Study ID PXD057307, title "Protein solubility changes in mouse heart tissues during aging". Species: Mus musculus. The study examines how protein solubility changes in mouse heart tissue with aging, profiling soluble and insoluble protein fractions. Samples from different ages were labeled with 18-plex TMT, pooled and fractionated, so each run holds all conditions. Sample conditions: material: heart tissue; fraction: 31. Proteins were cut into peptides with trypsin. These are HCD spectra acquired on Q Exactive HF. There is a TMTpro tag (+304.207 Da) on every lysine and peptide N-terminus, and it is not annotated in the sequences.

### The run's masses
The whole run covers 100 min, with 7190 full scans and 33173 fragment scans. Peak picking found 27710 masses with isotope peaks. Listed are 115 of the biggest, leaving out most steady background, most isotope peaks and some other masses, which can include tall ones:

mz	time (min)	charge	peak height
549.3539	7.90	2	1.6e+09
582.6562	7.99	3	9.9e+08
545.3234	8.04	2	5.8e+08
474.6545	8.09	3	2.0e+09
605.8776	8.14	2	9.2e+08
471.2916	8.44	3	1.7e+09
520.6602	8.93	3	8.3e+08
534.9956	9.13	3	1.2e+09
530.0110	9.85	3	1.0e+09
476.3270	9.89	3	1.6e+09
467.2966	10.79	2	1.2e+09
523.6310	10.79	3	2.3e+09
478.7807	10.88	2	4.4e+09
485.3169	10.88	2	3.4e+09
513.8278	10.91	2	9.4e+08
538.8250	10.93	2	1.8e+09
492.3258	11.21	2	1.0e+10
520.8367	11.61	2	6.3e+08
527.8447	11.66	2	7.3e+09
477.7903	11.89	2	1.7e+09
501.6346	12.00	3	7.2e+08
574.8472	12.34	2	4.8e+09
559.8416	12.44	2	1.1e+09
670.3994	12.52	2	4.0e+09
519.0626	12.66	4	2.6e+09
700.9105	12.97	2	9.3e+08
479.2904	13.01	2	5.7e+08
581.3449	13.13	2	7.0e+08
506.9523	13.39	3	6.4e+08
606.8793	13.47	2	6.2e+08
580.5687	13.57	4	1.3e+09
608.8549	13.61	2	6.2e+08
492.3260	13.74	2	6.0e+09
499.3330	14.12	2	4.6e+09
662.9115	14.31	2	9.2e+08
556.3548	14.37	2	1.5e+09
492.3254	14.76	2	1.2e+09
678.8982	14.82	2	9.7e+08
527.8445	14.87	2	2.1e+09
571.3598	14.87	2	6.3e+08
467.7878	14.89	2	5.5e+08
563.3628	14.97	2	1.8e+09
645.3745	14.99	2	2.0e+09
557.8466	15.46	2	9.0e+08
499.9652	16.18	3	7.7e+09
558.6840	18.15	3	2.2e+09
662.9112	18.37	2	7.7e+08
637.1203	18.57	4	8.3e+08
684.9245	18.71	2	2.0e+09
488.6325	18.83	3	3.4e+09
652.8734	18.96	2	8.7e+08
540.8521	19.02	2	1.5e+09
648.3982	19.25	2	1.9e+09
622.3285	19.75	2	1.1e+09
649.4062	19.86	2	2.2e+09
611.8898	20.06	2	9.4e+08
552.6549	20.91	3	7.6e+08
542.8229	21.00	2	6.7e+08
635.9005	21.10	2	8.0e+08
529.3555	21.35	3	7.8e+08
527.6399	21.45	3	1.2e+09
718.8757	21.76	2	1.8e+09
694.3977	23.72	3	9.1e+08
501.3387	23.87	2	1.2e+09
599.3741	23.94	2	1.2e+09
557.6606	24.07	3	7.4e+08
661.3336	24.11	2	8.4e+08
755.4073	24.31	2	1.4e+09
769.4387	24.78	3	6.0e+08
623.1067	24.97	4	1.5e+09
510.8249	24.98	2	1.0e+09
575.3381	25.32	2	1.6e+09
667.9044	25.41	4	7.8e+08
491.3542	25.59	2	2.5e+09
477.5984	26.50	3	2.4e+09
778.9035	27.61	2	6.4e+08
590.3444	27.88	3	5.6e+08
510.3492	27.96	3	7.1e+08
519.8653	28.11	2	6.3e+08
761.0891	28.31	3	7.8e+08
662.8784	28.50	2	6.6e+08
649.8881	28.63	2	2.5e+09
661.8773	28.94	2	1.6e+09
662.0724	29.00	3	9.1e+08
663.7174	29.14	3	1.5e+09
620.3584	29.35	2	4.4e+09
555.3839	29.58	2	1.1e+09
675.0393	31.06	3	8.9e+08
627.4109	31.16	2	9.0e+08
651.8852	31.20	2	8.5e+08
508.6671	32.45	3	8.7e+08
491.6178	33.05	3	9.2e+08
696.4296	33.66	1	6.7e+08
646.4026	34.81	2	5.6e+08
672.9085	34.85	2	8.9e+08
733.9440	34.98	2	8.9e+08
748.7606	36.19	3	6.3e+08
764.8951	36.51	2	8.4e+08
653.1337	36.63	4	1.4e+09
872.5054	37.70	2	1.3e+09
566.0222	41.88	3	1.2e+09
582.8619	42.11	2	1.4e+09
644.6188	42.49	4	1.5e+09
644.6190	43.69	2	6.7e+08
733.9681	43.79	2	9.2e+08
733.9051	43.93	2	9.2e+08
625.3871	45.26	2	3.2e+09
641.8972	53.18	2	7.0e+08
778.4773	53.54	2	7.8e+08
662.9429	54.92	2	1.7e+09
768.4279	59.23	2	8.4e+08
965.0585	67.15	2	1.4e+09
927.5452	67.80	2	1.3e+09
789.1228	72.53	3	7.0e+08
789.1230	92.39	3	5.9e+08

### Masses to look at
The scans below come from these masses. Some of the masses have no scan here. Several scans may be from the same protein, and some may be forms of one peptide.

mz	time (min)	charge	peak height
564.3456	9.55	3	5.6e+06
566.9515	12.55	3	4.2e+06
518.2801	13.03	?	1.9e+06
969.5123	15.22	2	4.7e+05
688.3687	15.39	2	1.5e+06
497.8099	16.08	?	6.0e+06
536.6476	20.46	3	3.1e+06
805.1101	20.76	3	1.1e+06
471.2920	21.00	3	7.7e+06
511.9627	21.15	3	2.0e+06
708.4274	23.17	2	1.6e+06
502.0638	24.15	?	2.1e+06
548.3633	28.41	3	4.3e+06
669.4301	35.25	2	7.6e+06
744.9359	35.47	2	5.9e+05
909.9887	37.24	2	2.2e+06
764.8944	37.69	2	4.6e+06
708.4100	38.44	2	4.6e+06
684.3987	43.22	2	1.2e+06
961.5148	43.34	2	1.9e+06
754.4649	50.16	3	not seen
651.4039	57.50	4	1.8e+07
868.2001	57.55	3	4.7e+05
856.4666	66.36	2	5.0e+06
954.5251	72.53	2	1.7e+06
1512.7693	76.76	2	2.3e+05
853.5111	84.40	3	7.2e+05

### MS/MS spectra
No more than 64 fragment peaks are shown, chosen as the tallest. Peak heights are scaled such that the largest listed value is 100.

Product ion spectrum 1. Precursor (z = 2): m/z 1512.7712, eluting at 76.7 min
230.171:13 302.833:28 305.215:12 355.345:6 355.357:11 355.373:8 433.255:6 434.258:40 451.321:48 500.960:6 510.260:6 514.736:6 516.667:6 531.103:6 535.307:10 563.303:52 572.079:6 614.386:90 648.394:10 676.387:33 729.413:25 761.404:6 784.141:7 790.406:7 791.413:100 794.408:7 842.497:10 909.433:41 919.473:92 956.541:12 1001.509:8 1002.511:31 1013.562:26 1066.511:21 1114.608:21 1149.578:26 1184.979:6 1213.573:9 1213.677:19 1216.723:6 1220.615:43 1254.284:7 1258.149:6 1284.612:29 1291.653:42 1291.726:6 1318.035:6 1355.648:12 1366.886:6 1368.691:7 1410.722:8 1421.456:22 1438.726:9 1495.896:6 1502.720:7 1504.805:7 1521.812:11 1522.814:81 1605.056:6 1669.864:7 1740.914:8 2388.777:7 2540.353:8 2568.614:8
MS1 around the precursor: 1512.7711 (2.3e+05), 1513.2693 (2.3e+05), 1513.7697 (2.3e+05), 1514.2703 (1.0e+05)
Assigned peaks: 305.22 is intact tag | 434.26 is b1+ | 451.32 is y1+ | 510.26 is int(PPDVT) | 535.31 is a2+ | 563.30 is b2+ | 614.39 is y2+ | 648.39 is a3+ | 676.39 is b3+ | 729.41 is y3+ | 791.41 is b4+ | 842.50 is y4+ | 919.47 is b5+ | 956.54 is y5+ | 1002.51 is b6-CH4SO+ | 1013.56 is y6+ | 1066.51 is b6+ | 1114.61 is y7+ | 1149.58 is b7-CH4SO+ | 1213.57 is b7+ | 1213.68 is y8+ | 1220.62 is b8-CH4SO+ | 1284.61 is b8+ | 1291.65 is b9-CH4SO+ | 1355.65 is b9+ | 1438.73 is b10-CH4SO+ | 1502.72 is b10+ | 1504.81 is y11-H2O+ | 1522.81 is y11+ | 1740.91 is y13+
Ranked matches: {"EEIDQM(+15.99)FAAFPPDVTGNLDYK": "secure, 99%"}

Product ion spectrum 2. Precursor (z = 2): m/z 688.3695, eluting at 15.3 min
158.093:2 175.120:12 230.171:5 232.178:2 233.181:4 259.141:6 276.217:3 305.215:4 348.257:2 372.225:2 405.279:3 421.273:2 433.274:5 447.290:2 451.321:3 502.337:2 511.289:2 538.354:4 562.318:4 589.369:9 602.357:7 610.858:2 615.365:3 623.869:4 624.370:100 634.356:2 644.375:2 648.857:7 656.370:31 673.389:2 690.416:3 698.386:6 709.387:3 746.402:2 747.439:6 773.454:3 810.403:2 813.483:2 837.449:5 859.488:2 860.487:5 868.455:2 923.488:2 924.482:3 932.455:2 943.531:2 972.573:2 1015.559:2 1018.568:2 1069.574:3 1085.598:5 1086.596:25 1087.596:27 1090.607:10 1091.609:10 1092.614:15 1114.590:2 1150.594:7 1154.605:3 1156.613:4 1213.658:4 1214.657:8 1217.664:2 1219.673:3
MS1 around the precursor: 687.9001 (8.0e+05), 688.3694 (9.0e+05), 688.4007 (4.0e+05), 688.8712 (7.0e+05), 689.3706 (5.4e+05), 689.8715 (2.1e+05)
Assigned peaks: 158.09 is y1-NH3+ | 175.12 is y1+ | 259.14 is y2-NH3+ | 305.22 is intact tag | 372.23 is y3-NH3+ | 502.34 is y4+ | 511.29 is a2+ | 589.37 is y5+ | 656.37 is precursor-CH4SO++ | 673.39 is y6-NH3+ | 690.42 is y6+ | 773.45 is y7-CH4SO+ | 810.40 is b5-CH4SO+ | 837.45 is y7+ | 860.49 is y8-CH4SO+ | 923.49 is b6-CH4SO+ | 924.48 is y8+
Ranked matches: {"M(+15.99)SM(+15.99)TSILTR": "probable, 90%"}

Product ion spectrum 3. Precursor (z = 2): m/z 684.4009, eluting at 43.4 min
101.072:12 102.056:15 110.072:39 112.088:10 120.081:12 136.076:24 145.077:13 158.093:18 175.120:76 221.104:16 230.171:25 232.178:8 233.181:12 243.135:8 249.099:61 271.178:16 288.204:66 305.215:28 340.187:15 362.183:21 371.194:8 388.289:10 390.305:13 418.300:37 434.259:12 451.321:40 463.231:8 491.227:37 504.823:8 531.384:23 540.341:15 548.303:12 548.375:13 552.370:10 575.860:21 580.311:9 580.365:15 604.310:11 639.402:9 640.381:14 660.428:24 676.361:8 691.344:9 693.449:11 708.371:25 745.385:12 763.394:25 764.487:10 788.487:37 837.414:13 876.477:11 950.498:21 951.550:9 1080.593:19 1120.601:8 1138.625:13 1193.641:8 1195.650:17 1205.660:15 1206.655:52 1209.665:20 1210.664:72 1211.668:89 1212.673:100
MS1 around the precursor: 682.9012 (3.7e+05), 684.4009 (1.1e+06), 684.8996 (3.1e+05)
Assigned peaks: 101.07 is imm(Q) | 102.06 is imm(E) | 112.09 is imm(R-NH3) | 136.08 is imm(Y) | 158.09 is y1-NH3+ | 175.12 is y1+ | 271.18 is y2-NH3+ | 288.20 is y2+ | 305.22 is intact tag | 371.19 is int(IEQ) | 390.31 is a1+ | 418.30 is b1+ | 531.38 is b2+ | 580.31 is y4+ | 660.43 is b3+ | 691.34 is y5-NH3+ | 708.37 is y5+ | 788.49 is b4+ | 837.41 is y6+ | 950.50 is y7+ | 951.55 is b5+ | 1080.59 is b6+
Ranked matches: {"LIEQYELR": "secure, 99%"}

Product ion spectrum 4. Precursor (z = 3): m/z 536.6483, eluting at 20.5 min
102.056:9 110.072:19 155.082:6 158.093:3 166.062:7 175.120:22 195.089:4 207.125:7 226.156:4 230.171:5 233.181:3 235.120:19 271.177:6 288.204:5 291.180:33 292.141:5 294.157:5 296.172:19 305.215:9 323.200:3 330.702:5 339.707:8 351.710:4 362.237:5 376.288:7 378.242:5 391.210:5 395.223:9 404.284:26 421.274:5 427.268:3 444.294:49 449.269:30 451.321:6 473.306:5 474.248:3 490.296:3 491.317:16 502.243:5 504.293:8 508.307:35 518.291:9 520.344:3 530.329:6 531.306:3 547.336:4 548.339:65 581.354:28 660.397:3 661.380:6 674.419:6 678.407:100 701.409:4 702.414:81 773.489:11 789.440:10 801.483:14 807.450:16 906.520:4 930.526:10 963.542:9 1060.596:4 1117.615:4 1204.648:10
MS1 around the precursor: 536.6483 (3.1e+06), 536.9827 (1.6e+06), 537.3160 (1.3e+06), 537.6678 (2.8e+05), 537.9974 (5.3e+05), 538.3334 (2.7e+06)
Assigned peaks: 102.06 is imm(E) | 110.07 is imm(H) | 155.08 is int(GP) | 158.09 is y1-NH3+ | 175.12 is y1+ | 195.09 is int(HG) | 207.13 is int(PH-CO) | 235.12 is int(PH) | 271.18 is y2-NH3+ | 288.20 is y2+ | 291.18 is y5++ | 292.14 is int(PHG) | 294.16 is int(HGV) | 305.22 is intact tag | 339.71 is y6++ | 376.29 is a1+ | 391.21 is int(PHGV) | 395.22 is y7-H2O++ | 404.28 is b1+ | 427.27 is y4-NH3+ | 444.29 is y4+ | 473.31 is b2-H2O+ | 491.32 is b2+ | 504.29 is int(PHGVL) | 520.34 is a3+ | 530.33 is b3-H2O+ | 548.34 is b3+ | 581.35 is y5+ | 661.38 is y6-NH3+ | 674.42 is a5+ | 678.41 is y6+ | 702.41 is b5+ | 773.49 is a6+ | 789.44 is y7-H2O+ | 801.48 is b6+ | 807.45 is y7+ | 906.52 is y8+ | 930.53 is b7+ | 963.54 is y9+ | 1060.60 is y10+ | 1117.62 is y11+ | 1204.65 is y12+
Ranked matches: {"VSGPGVEPHGVLR": "secure, 99%"}

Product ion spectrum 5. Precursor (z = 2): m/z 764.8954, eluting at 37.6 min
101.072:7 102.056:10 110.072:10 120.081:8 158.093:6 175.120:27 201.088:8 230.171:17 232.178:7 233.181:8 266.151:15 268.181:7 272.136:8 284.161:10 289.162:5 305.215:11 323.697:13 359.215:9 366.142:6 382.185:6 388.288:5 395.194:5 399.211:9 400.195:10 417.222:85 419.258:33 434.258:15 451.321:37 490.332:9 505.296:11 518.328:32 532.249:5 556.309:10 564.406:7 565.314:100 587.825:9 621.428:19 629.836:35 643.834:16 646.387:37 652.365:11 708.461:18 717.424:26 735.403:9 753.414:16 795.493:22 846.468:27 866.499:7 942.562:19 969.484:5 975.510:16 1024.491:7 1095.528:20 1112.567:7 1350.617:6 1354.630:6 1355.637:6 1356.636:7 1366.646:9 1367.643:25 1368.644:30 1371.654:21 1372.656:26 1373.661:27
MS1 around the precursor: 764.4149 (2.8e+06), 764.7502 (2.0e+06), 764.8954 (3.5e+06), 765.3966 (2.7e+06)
Assigned peaks: 101.07 is imm(Q) | 102.06 is imm(E) | 120.08 is imm(F) | 158.09 is y1-NH3+ | 175.12 is y1+ | 272.14 is y2-NH3+ | 289.16 is y2+ | 305.22 is intact tag | 399.21 is y3-H2O+ | 400.20 is y3-NH3+ | 417.22 is y3+ | 434.26 is b1+ | 505.30 is b2+ | 532.25 is y4+ | 652.37 is b3+ | 735.40 is b4-H2O+ | 753.41 is b4+ | 866.50 is b5+ | 1024.49 is y8+ | 1095.53 is y9+ | 1112.57 is b7+
Ranked matches: {"EAFTIMDQNR": "secure, 99%"}

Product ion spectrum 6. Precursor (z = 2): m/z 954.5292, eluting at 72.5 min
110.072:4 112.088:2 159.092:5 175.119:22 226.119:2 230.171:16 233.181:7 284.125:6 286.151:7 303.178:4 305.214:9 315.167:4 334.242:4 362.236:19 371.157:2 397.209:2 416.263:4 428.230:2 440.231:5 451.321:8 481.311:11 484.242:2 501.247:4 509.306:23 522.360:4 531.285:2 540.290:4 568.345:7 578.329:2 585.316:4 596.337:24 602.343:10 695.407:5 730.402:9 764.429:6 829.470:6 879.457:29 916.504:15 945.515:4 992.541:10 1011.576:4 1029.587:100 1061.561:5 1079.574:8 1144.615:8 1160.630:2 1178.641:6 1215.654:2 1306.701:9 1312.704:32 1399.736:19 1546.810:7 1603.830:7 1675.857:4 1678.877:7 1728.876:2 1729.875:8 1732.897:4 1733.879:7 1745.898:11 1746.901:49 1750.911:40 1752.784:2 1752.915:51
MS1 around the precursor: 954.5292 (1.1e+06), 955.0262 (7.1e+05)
Assigned peaks: 112.09 is imm(R-NH3) | 159.09 is imm(W) | 175.12 is y1+ | 284.13 is int(PAD) | 286.15 is y2-NH3+ | 303.18 is y2+ | 305.21 is intact tag | 315.17 is int(SVQ) | 334.24 is a1+ | 362.24 is b1+ | 371.16 is int(SPAD) | 397.21 is int(PADI) | 416.26 is y3+ | 428.23 is int(QWL) | 481.31 is a2+ | 484.24 is int(PADIS) | 501.25 is int(SVQW) | 509.31 is b2+ | 568.35 is a3+ | 578.33 is b3-H2O+ | 585.32 is y4-NH3+ | 596.34 is b3+ | 602.34 is y4+ | 730.40 is y5+ | 764.43 is b5+ | 829.47 is y6+ | 879.46 is b6+ | 916.50 is y7+ | 945.52 is precursor-H2O++ | 992.54 is b7+ | 1011.58 is y8-H2O+ | 1029.59 is y8+ | 1061.56 is b8-H2O+ | 1079.57 is b8+ | 1144.62 is y9+ | 1160.63 is b9-H2O+ | 1178.64 is b9+ | 1215.65 is y10+ | 1306.70 is b10+ | 1312.70 is y11+ | 1399.74 is y12+ | 1546.81 is y13+
Ranked matches: {"GFSPADISVQWLQR": "probable, 90%"}

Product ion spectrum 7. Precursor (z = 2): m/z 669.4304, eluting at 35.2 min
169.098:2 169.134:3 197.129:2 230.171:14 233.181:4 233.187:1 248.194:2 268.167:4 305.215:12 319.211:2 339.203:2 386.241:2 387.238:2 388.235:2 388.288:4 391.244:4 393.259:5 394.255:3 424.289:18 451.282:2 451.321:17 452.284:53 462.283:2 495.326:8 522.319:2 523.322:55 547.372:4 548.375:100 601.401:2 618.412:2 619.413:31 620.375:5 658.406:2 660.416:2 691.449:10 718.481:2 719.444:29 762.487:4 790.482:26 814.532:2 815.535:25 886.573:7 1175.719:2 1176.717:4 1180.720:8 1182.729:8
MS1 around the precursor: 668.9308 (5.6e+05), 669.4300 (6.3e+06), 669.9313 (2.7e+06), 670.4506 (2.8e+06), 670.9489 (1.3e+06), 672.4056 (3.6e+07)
Assigned peaks: 169.10 is int(AP) | 169.13 is int(PV-CO) | 197.13 is int(PV) | 268.17 is int(APV) | 305.22 is intact tag | 339.20 is int(APVA) | 424.29 is a1+ | 451.32 is y1+ | 452.28 is b1+ | 495.33 is a2+ | 523.32 is b2+ | 548.38 is y2+ | 601.40 is y3-H2O+ | 619.41 is y3+ | 620.38 is b3+ | 691.45 is a4+ | 718.48 is y4+ | 719.44 is b4+ | 762.49 is a5+ | 790.48 is b5+ | 815.54 is y5+ | 886.57 is y6+
Ranked matches: {"FAPVAPK": "secure, 99%"}

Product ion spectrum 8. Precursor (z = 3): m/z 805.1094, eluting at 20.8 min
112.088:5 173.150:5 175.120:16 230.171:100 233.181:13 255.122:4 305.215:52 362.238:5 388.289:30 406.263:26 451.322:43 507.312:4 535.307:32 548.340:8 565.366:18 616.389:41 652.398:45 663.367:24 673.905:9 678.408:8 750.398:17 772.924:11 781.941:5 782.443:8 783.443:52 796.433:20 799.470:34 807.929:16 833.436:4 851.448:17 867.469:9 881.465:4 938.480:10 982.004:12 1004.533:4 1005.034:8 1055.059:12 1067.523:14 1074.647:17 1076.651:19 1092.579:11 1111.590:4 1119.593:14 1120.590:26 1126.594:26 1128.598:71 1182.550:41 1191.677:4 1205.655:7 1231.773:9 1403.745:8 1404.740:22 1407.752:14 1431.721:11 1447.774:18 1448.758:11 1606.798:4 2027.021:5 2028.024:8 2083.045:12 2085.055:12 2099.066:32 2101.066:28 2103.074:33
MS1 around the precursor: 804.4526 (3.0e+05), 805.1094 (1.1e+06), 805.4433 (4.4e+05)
Assigned peaks: 305.22 is intact tag | 406.26 is b1+ | 451.32 is y1+ | 507.31 is a2+ | 535.31 is b2+ | 548.34 is y2-NH3+ | 565.37 is y2+ | 616.39 is y5++ | 652.40 is y3+ | 663.37 is b3+ | 673.91 is y6++ | 750.40 is b4+ | 781.94 is y8++ | 782.44 is y4-NH3+ | 799.47 is y4+ | 807.93 is b9++ | 833.44 is b5-H2O+ | 851.45 is b5+ | 867.47 is y10-NH3++ | 881.47 is b10++ | 938.48 is b6+ | 982.00 is b12++ | 1004.53 is y12++ | 1005.03 is y12++ iso1 | 1067.52 is b7+ | 1182.55 is b8+ | 1231.77 is y5+
Ranked matches: {"TEQSTSEDKFSNK": "secure, 99%"}

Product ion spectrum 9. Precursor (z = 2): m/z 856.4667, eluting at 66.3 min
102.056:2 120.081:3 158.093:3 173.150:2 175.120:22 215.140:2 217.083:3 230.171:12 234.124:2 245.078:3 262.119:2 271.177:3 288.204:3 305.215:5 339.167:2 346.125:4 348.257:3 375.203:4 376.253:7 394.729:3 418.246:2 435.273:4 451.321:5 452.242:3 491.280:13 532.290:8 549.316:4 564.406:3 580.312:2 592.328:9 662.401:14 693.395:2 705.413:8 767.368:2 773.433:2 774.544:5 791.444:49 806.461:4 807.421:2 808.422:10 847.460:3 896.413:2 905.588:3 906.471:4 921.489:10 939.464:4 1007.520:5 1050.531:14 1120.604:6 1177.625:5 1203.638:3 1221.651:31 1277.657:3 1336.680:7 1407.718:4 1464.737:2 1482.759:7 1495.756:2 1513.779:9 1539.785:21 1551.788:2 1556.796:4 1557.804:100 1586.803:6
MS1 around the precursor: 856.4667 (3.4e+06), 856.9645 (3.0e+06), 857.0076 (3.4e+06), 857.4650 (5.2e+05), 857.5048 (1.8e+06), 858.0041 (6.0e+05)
Assigned peaks: 102.06 is imm(E) | 120.08 is imm(F) | 158.09 is y1-NH3+ | 175.12 is y1+ | 215.14 is int(TL) | 217.08 is int(DT) | 234.12 is int(NF-CO) | 245.08 is int(DE) | 262.12 is int(NF) | 271.18 is y2-NH3+ | 288.20 is y2+ | 305.22 is intact tag | 346.13 is int(TDE) | 348.26 is a1+ | 375.20 is int(INF) | 376.25 is b1+ | 418.25 is y3-NH3+ | 435.27 is y3+ | 491.28 is b2+ | 532.29 is y4-NH3+ | 549.32 is y4+ | 592.33 is b3+ | 662.40 is y5+ | 705.41 is b4+ | 773.43 is y6-H2O+ | 791.44 is y6+ | 806.46 is b5+ | 847.46 is precursor-H2O++ | 906.47 is y7+ | 921.49 is b6+ | 1007.52 is y8+ | 1050.53 is b7+ | 1120.60 is y9+ | 1203.64 is y10-H2O+ | 1221.65 is y10+ | 1277.66 is b9+ | 1336.68 is y11+
Ranked matches: {"ADTLTDEINFLR": "secure, 99%"}

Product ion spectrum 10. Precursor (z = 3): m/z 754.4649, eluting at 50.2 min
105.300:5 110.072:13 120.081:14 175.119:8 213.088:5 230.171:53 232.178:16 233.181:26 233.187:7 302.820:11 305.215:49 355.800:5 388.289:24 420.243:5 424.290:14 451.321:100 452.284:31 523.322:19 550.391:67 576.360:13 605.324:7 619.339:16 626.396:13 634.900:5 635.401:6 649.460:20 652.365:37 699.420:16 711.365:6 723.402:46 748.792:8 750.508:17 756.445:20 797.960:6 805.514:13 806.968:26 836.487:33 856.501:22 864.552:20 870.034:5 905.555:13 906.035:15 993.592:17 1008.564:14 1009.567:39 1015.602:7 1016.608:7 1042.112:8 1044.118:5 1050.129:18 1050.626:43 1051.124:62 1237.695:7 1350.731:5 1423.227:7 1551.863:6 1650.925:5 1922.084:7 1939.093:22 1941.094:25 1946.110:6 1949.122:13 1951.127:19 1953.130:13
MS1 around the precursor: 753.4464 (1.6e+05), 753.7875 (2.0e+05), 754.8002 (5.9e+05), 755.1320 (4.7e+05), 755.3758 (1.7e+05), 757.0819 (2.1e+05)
Assigned peaks: 120.08 is imm(F) | 305.22 is intact tag | 424.29 is a1+ | 451.32 is y1+ | 452.28 is b1+ | 523.32 is b2+ | 550.39 is y2+ | 634.90 is b6++ | 635.40 is b6++ iso1 | 649.46 is y3+ | 652.37 is b3+ | 699.42 is b7++ | 723.40 is b4+ | 748.79 is precursor-NH3+++ | 750.51 is y4+ | 756.45 is b8++ | 797.96 is b9-H2O++ | 805.51 is y9++ | 806.97 is b9++ | 836.49 is b5+ | 856.50 is b10++ | 864.55 is y5+ | 870.03 is y10++ | 905.56 is y11++ | 906.04 is b11++ | 993.59 is y6+
Ranked matches: {"FAEALKENTVVK": "secure, 99%"}

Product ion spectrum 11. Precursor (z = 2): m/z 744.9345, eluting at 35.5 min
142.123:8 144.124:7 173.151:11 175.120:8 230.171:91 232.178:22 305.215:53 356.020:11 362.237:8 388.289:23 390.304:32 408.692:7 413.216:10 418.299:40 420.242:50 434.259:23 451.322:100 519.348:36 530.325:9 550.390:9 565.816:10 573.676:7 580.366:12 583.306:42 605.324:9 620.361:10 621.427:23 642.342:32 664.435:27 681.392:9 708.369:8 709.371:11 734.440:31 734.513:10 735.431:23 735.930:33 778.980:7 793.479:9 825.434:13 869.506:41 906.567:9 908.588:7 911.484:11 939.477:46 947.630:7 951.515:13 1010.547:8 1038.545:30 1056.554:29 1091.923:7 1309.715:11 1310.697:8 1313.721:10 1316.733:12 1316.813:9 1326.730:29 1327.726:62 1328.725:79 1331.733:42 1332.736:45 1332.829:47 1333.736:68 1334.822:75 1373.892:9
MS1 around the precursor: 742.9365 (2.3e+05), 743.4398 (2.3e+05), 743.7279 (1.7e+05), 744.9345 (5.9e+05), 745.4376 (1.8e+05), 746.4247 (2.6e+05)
Assigned peaks: 305.22 is intact tag | 451.32 is y1+ | 550.39 is y2+ | 583.31 is b2+ | 664.44 is y3+ | 735.93 is precursor-H2O++ | 793.48 is y4+ | 825.43 is b4+ | 906.57 is y5+ | 911.48 is a5+ | 939.48 is b5+ | 1010.55 is a6+ | 1038.55 is b6+
Ranked matches: {"YDLENVK": "probable, 95%"}

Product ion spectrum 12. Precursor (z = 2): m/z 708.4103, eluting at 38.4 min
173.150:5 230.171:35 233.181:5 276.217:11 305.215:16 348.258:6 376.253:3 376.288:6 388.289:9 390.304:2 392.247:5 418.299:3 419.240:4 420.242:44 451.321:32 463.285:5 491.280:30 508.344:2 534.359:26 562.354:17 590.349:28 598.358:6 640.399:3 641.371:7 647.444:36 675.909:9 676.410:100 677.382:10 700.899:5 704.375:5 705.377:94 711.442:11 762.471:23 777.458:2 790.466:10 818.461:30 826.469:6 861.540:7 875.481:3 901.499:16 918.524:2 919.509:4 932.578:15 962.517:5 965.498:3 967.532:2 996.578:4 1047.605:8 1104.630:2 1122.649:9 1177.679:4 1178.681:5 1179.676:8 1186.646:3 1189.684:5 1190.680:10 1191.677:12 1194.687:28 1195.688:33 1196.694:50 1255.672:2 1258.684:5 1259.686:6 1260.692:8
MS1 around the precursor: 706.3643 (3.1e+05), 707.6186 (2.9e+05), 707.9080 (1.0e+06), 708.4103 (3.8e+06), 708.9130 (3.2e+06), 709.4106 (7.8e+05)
Assigned peaks: 305.22 is intact tag | 392.25 is a1+ | 420.24 is b1+ | 451.32 is y1+ | 463.29 is a2+ | 491.28 is b2+ | 534.36 is y2-CH4SO+ | 562.35 is a3+ | 590.35 is b3+ | 598.36 is y2+ | 647.44 is y3-CH4SO+ | 676.41 is precursor-CH4SO++ | 677.38 is a4+ | 705.38 is b4+ | 711.44 is y3+ | 762.47 is y4-CH4SO+ | 790.47 is a5+ | 818.46 is b5+ | 826.47 is y4+ | 861.54 is y5-CH4SO+ | 901.50 is b6-CH4SO+ | 932.58 is y6-CH4SO+ | 965.50 is b6+ | 996.58 is y6+
Ranked matches: {"DAVDLM(+15.99)K": "secure, 99%"}

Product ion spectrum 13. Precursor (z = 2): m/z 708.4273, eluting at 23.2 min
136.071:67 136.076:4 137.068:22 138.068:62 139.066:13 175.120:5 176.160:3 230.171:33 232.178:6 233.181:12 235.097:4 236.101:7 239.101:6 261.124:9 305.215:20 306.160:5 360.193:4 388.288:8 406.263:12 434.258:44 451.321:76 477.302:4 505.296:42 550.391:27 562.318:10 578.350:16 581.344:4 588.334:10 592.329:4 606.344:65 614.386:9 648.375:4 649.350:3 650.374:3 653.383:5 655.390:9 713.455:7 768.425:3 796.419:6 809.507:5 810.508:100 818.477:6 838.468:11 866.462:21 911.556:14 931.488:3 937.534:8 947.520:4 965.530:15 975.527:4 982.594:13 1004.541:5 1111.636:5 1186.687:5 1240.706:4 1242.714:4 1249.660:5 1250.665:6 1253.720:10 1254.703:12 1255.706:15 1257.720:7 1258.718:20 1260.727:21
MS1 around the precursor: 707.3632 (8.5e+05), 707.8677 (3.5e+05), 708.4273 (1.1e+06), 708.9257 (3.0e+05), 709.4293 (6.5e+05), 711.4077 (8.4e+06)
Assigned peaks: 136.08 is imm(Y) | 261.12 is int(PY) | 305.22 is intact tag | 360.19 is int(PYV) | 406.26 is a1+ | 434.26 is b1+ | 451.32 is y1+ | 477.30 is a2+ | 505.30 is b2+ | 550.39 is y2+ | 578.35 is a3+ | 588.33 is b3-H2O+ | 606.34 is b3+ | 713.46 is y3+ | 810.51 is y4+ | 838.47 is a5+ | 866.46 is b5+ | 911.56 is y5+ | 937.53 is a6+ | 947.52 is b6-H2O+ | 965.53 is b6+ | 982.59 is y6+
Ranked matches: {"EATPYVK": "secure, 99%"}

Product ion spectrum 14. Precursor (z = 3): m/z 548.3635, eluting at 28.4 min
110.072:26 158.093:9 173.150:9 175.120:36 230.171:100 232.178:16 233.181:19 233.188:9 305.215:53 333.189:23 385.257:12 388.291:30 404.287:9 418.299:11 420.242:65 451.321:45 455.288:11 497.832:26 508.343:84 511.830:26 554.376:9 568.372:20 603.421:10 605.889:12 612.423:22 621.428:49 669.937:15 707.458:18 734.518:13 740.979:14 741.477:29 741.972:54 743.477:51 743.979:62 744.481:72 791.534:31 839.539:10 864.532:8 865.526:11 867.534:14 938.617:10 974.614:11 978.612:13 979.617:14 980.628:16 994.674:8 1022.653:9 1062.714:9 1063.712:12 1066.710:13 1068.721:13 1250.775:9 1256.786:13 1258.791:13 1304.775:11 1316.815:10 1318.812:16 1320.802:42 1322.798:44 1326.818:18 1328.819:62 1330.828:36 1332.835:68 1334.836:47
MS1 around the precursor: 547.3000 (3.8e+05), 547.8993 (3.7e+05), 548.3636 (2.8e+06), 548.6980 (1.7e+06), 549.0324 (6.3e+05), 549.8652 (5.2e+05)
Assigned peaks: 305.22 is intact tag | 420.24 is b1+ | 451.32 is y1+ | 455.29 is b3++ | 508.34 is y2+ | 511.83 is b4++ | 568.37 is b5++ | 603.42 is y3-H2O+ | 612.42 is y6++ | 621.43 is y3+ | 734.52 is y4+ | 791.53 is y5+ | 1022.65 is b4+
Ranked matches: {"DKGLLGK": "secure, 99%"}

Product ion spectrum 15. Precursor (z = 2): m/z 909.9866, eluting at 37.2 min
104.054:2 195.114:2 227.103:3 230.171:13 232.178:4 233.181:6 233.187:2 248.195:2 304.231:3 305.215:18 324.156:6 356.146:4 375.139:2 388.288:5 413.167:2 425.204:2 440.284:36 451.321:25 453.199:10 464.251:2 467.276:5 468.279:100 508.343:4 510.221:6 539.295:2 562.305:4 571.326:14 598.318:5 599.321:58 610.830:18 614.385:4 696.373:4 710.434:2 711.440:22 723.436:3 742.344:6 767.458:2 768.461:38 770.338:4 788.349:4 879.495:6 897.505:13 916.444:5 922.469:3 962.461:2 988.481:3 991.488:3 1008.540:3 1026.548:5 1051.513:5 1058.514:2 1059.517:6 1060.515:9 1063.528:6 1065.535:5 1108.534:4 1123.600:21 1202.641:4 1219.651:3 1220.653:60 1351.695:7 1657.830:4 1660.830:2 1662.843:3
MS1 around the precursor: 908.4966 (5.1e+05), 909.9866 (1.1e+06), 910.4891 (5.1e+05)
Assigned peaks: 104.05 is imm(M) | 195.11 is int(PP) | 227.10 is int(PE) | 305.22 is intact tag | 324.16 is int(PPE) | 356.15 is int(PEE) | 413.17 is int(PEEG) | 440.28 is a1+ | 451.32 is y1+ | 453.20 is int(PPEE) | 468.28 is b1+ | 510.22 is int(PPEEG) | 562.31 is y7++ | 571.33 is a2+ | 599.32 is b2+ | 610.83 is y8++ | 614.39 is y2+ | 696.37 is b3+ | 711.44 is y3+ | 768.46 is y4+ | 879.50 is y5-H2O+ | 897.51 is y5+ | 922.47 is b5+ | 1008.54 is y6-H2O+ | 1026.55 is y6+ | 1051.51 is b6+ | 1108.53 is b7+ | 1123.60 is y7+ | 1202.64 is y8-H2O+ | 1220.65 is y8+ | 1351.70 is y9+
Ranked matches: {"YMPPEEGPYK": "secure, 99%"}

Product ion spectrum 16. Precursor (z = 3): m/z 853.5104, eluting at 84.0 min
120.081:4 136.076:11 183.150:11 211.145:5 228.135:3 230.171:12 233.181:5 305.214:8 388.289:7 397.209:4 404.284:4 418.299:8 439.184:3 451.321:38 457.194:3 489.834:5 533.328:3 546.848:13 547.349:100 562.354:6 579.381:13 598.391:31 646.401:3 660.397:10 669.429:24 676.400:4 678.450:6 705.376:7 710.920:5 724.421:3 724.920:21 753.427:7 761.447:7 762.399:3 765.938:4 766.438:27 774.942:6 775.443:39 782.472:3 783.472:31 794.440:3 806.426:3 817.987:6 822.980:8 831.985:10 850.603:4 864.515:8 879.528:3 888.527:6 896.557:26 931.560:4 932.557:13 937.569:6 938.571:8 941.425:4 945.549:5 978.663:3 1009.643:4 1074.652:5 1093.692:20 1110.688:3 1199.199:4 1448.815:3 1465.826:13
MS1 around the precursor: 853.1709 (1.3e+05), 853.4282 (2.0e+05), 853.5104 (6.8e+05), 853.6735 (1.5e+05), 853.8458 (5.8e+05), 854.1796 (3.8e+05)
Assigned peaks: 120.08 is imm(F) | 228.14 is int(LN) | 305.21 is intact tag | 418.30 is b1+ | 451.32 is y1+ | 457.19 is int(PEET) | 489.83 is b4++ | 546.85 is y7-H2O++ | 547.35 is b5++ | 598.39 is y2+ | 660.40 is b7++ | 669.43 is y3+ | 676.40 is int(KGAD) | 724.92 is b8++ | 766.44 is y4-NH3+ | 775.44 is b9++ | 783.47 is y4+ | 822.98 is b10-H2O++ | 831.99 is b10++ | 850.60 is b2+ | 879.53 is y5-NH3+ | 888.53 is b11++ | 896.56 is y5+ | 945.55 is b12++ | 978.66 is b4+ | 1009.64 is y6+ | 1093.69 is b5+ | 1110.69 is y7+ | 1465.83 is y10+
Ranked matches: {"LKGADPEETILNAFK": "secure, 99%"}

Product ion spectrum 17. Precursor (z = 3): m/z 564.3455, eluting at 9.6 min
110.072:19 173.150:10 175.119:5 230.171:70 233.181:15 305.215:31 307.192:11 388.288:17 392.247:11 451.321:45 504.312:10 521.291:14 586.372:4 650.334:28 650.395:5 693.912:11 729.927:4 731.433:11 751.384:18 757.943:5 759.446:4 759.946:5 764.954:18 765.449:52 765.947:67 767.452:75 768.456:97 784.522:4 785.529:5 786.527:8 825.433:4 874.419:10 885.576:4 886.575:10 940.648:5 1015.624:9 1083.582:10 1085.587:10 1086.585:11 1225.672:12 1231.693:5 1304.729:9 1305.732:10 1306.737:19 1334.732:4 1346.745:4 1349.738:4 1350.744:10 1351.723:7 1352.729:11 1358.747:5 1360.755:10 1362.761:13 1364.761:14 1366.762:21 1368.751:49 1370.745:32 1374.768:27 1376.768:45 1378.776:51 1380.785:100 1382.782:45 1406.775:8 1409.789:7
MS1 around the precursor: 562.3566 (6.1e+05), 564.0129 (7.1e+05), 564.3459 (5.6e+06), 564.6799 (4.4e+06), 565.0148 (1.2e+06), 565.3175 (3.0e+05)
Assigned peaks: 305.22 is intact tag | 392.25 is b1+ | 451.32 is y1+ | 521.29 is b2+ | 650.33 is b3+ | 650.40 is y6++ | 751.38 is b4+ | 940.65 is y3+
Ranked matches: {"SEETGKK": "probable, 90%"}

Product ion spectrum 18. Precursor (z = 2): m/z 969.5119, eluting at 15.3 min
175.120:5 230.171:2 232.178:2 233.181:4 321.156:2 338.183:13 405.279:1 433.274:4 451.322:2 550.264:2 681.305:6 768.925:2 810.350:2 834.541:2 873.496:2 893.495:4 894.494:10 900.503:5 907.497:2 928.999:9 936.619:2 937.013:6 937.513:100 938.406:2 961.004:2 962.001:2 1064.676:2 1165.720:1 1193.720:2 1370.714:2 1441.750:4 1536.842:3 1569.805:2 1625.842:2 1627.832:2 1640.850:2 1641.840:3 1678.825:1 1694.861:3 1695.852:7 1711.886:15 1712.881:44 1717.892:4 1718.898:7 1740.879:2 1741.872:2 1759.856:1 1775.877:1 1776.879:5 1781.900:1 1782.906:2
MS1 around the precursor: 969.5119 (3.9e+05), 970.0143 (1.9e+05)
Assigned peaks: 175.12 is y1+ | 321.16 is y2-NH3+ | 338.18 is y2+ | 405.28 is a1+ | 433.27 is b1+ | 681.31 is y5-CH4SO+ | 810.35 is y6-CH4SO+ | 936.62 is b3+ | 937.51 is precursor-CH4SO++ | 938.41 is y7-CH4SO+ | 961.00 is precursor-NH3++ | 1064.68 is b4+ | 1165.72 is a5+ | 1193.72 is b5+ | 1370.71 is y8-CH4SO+ | 1441.75 is y9-CH4SO+ | 1536.84 is b8-CH4SO+
Ranked matches: {"QAKQEM(+15.99)MEYR": "uncertain, 60%", "QAKQEMM(+15.99)EYR": "outside chance, 30%"}

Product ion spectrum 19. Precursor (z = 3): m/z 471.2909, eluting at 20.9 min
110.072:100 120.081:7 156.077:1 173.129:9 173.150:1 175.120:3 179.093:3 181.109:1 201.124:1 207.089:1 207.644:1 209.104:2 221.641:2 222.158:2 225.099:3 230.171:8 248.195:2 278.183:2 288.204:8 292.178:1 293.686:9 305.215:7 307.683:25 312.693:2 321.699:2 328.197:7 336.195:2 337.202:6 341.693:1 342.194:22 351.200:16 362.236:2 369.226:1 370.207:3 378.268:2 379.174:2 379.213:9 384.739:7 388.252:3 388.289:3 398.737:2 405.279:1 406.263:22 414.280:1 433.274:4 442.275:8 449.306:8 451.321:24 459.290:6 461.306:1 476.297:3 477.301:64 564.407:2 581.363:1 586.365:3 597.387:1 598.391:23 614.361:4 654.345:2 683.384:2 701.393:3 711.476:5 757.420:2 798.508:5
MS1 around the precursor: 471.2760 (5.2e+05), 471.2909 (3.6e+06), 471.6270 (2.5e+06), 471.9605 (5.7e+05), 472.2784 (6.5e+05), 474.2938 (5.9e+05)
Assigned peaks: 110.07 is imm(H) | 120.08 is imm(F) | 173.13 is int(SL-CO) | 181.11 is int(AH-CO) | 201.12 is int(SL) | 207.09 is int(HS-H2O) | 209.10 is int(AH) | 225.10 is int(HS) | 305.22 is intact tag | 307.68 is b3++ | 342.19 is b4-H2O++ | 351.20 is b4++ | 378.27 is a1+ | 398.74 is b5-H2O++ | 406.26 is b1+ | 449.31 is a2+ | 451.32 is y1+ | 459.29 is b2-H2O+ | 477.30 is b2+ | 581.36 is y2-NH3+ | 586.37 is a3+ | 598.39 is y2+ | 614.36 is b3+ | 683.38 is b4-H2O+ | 701.39 is b4+ | 711.48 is y3+ | 798.51 is y4+
Ranked matches: {"TAHSLFK": "secure, 99%"}

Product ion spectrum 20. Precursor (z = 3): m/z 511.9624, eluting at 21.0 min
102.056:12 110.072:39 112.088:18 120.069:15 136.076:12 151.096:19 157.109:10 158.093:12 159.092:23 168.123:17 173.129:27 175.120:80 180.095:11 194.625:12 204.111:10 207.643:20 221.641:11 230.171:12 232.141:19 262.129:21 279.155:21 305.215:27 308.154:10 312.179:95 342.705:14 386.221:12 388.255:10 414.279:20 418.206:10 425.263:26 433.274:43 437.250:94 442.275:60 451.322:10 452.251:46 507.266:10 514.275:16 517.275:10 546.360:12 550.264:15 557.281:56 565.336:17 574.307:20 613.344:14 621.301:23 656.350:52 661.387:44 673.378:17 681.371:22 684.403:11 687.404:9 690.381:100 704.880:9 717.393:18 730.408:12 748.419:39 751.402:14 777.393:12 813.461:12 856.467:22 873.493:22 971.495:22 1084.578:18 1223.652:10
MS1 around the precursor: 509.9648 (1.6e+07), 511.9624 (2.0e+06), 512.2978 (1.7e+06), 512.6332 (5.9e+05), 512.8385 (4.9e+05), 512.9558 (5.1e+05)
Assigned peaks: 102.06 is imm(E) | 112.09 is imm(R-NH3) | 157.11 is y1-H2O+ | 158.09 is y1-NH3+ | 175.12 is y1+ | 194.63 is y3++ | 232.14 is y2+ | 305.22 is intact tag | 433.27 is b1+ | 437.25 is y8++ | 546.36 is b2+ | 557.28 is y5-NH3+ | 574.31 is y5+ | 656.35 is y6-NH3+ | 661.39 is b3+ | 673.38 is y6+ | 730.41 is b4-H2O+ | 748.42 is b4+ | 856.47 is y8-NH3+ | 873.49 is y8+ | 971.50 is y9-NH3+ | 1084.58 is y10-NH3+
Ranked matches: {"QLDSIVGERGR": "secure, 99%"}

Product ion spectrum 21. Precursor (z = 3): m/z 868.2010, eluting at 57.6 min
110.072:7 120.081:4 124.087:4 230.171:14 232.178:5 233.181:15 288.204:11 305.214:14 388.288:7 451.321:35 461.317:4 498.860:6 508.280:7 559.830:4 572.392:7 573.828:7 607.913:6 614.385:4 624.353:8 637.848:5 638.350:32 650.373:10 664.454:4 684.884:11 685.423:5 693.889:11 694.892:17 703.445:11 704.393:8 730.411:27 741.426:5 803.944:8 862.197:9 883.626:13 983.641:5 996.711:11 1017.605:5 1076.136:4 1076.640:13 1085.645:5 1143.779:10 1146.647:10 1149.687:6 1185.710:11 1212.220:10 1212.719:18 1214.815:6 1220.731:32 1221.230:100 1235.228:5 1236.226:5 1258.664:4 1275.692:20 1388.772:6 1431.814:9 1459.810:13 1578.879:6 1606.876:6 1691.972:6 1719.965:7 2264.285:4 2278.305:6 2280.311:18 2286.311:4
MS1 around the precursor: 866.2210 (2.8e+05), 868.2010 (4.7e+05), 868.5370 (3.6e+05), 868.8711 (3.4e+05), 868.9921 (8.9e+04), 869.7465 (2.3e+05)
Assigned peaks: 120.08 is imm(F) | 305.21 is intact tag | 451.32 is y1+ | 461.32 is b1+ | 498.86 is y3++ | 572.39 is y4++ | 573.83 is b7++ | 607.91 is y5++ | 638.35 is b8++ | 664.45 is y6++ | 694.89 is b9++ | 703.45 is b3+ | 730.41 is b10++ | 803.94 is b11++ | 862.20 is precursor-H2O+++ | 883.63 is y2+ | 996.71 is y3+ | 1017.61 is b6+ | 1076.64 is b13++ | 1143.78 is y4+ | 1146.65 is b7+ | 1214.82 is y5+ | 1258.66 is b8-NH3+ | 1275.69 is b8+ | 1388.77 is b9+ | 1431.81 is a10+ | 1459.81 is b10+ | 1578.88 is a11+ | 1606.88 is b11+ | 1691.97 is a12+ | 1719.97 is b12+
Ranked matches: {"RIESLNEEIAFLKK": "secure, 99%"}

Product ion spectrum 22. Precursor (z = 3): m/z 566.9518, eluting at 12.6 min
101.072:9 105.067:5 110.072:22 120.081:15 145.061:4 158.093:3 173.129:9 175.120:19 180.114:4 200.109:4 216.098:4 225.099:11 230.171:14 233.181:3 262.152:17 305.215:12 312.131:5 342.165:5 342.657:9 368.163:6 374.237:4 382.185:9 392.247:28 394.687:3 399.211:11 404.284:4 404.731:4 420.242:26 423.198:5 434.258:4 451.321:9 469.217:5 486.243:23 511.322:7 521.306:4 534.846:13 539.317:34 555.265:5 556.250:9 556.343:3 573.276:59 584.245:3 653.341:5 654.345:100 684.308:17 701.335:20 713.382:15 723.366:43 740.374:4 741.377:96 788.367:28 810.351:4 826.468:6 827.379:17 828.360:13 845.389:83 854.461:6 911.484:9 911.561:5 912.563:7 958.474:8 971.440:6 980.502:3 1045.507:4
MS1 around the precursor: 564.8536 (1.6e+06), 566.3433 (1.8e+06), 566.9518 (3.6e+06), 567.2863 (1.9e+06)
Assigned peaks: 101.07 is imm(Q) | 110.07 is imm(H) | 120.08 is imm(F) | 145.06 is int(GS) | 158.09 is y1-NH3+ | 175.12 is y1+ | 200.11 is y3++ | 216.10 is int(SQ) | 225.10 is int(SH) | 262.15 is y2+ | 305.22 is intact tag | 312.13 is int(SSH) | 342.17 is y6-H2O++ | 342.66 is y6-NH3++ | 382.19 is y3-NH3+ | 392.25 is b1+ | 394.69 is y7++ | 399.21 is y3+ | 423.20 is y8++ | 469.22 is y4-NH3+ | 486.24 is y4+ | 511.32 is a2+ | 521.31 is b2-H2O+ | 539.32 is b2+ | 555.27 is y5-H2O+ | 556.25 is y5-NH3+ | 573.28 is y5+ | 654.35 is b3+ | 684.31 is y6-NH3+ | 701.34 is y6+ | 713.38 is a4+ | 723.37 is b4-H2O+ | 741.38 is b4+ | 788.37 is y7+ | 826.47 is a5+ | 827.38 is y8-H2O+ | 828.36 is y8-NH3+ | 845.39 is y8+ | 854.46 is b5+ | 911.48 is b6+ | 958.47 is y9+ | 980.50 is b7-H2O+ | 1045.51 is y10+
Ranked matches: {"SFDSLGSQSSHSR": "secure, 99%"}

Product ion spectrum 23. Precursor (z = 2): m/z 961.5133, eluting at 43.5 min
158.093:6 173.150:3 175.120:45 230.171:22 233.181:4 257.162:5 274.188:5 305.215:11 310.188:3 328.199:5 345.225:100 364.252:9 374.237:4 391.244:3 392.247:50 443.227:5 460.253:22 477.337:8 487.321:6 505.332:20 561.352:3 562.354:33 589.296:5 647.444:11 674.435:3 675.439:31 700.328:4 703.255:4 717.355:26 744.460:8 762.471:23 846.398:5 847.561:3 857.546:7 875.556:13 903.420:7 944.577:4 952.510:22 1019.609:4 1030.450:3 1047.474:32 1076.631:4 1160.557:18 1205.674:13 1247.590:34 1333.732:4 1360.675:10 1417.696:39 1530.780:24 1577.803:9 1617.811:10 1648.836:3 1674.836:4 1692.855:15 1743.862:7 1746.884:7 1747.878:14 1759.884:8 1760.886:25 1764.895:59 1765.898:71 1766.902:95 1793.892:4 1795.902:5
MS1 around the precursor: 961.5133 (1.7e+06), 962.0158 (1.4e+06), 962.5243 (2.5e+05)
Assigned peaks: 158.09 is y1-NH3+ | 175.12 is y1+ | 257.16 is y2-NH3+ | 274.19 is y2+ | 305.22 is intact tag | 328.20 is y3-NH3+ | 345.23 is y3+ | 364.25 is a1+ | 392.25 is b1+ | 443.23 is y4-NH3+ | 460.25 is y4+ | 477.34 is a2+ | 487.32 is b2-H2O+ | 505.33 is b2+ | 562.35 is b3+ | 589.30 is y5+ | 647.44 is a4+ | 675.44 is b4+ | 700.33 is y6-NH3+ | 717.36 is y6+ | 744.46 is b5-H2O+ | 762.47 is b5+ | 846.40 is y7+ | 847.56 is a6+ | 857.55 is b6-H2O+ | 875.56 is b6+ | 903.42 is y8+ | 944.58 is b7-H2O+ | 952.51 is precursor-H2O++ | 1019.61 is b8+ | 1030.45 is y10-NH3+ | 1047.47 is y10+ | 1076.63 is b9+ | 1160.56 is y11+ | 1205.67 is b10+ | 1247.59 is y12+ | 1333.73 is b11+ | 1360.68 is y13+ | 1417.70 is y14+ | 1530.78 is y15+ | 1577.80 is b13+ | 1648.84 is b14+
Ranked matches: {"SLGLSLSGGEQEDAVR": "secure, 99%"}

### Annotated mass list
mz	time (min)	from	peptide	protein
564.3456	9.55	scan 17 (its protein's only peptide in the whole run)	SEETGKK	Smap2 (rests on one peptide)
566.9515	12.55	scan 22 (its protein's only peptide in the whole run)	SFDSLGSQSSHSR	Arhgef7 (rests on one peptide)
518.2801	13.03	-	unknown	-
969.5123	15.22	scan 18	QAKQEM(+15.99)MEYR (site uncertain)	Des
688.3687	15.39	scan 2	M(+15.99)SM(+15.99)TSILTR	Lmod2
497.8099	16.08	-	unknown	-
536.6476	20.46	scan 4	VSGPGVEPHGVLR	Flnc
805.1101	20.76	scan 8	TEQSTSEDKFSNK	Slk
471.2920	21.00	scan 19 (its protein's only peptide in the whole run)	TAHSLFK	Cse1l (rests on one peptide)
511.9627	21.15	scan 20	QLDSIVGERGR	KRT6A of Homo sapiens (or a close relative), a contaminant
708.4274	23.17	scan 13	EATPYVK	Sntb1
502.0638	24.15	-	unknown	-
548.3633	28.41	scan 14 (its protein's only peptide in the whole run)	DKGLLGK	Esyt2 (rests on one peptide)
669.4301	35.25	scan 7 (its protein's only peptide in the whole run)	FAPVAPK	Zyx (rests on one peptide)
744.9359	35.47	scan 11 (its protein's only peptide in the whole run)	YDLENVK	Casz1 (rests on one peptide)
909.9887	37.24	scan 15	YMPPEEGPYK	Flnc
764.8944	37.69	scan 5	EAFTIMDQNR	Myl2 (or a close relative)
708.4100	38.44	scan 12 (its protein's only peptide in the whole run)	DAVDLM(+15.99)K	Bphl (rests on one peptide)
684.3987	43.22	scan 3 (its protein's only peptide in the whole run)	LIEQYELR	Txlna (rests on one peptide)
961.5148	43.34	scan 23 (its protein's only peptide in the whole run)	SLGLSLSGGEQEDAVR	Nagk (rests on one peptide)
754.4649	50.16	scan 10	FAEALKENTVVK	Lmod2
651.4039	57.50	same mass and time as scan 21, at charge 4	RIESLNEEIAFLKK	Des
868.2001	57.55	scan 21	RIESLNEEIAFLKK	Des
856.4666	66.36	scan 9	ADTLTDEINFLR	KRT6A of Homo sapiens (or a close relative), a contaminant
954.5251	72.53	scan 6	GFSPADISVQWLQR	Ighm
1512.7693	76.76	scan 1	EEIDQM(+15.99)FAAFPPDVTGNLDYK	Myl2
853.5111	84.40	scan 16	LKGADPEETILNAFK	Myl2

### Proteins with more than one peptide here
- Scans 1, 5 and 16: 3 peptides of Myosin regulatory light chain 2, ventricular/cardiac muscle isoform (Myl2, P51667). These scans cover residues 31-40, 90-104 and 133-153 of its 166 residues. 1 of the peptides could also come from a close relative.
- Scans 2 and 10: 2 peptides of Leiomodin-2 (Lmod2, Q3UHZ5). These scans cover residues 239-250 and 349-357 of its 550 residues.
- Scans 4 and 15: 2 peptides of Filamin-C (Flnc, Q8VHX6). These scans cover residues 1029-1038 and 1256-1268 of its 2726 residues.
- Scans 9 and 20: 2 peptides of Keratin, type II cytoskeletal 6A (KRT6A, P02538, Homo sapiens), a common contaminant. These scans cover residues 224-234 and 288-299 of its 564 residues.
- Scans 18 and 21: 2 peptides of Desmin (Des, P31001). These scans cover residues 227-240 and 315-324 of its 469 residues.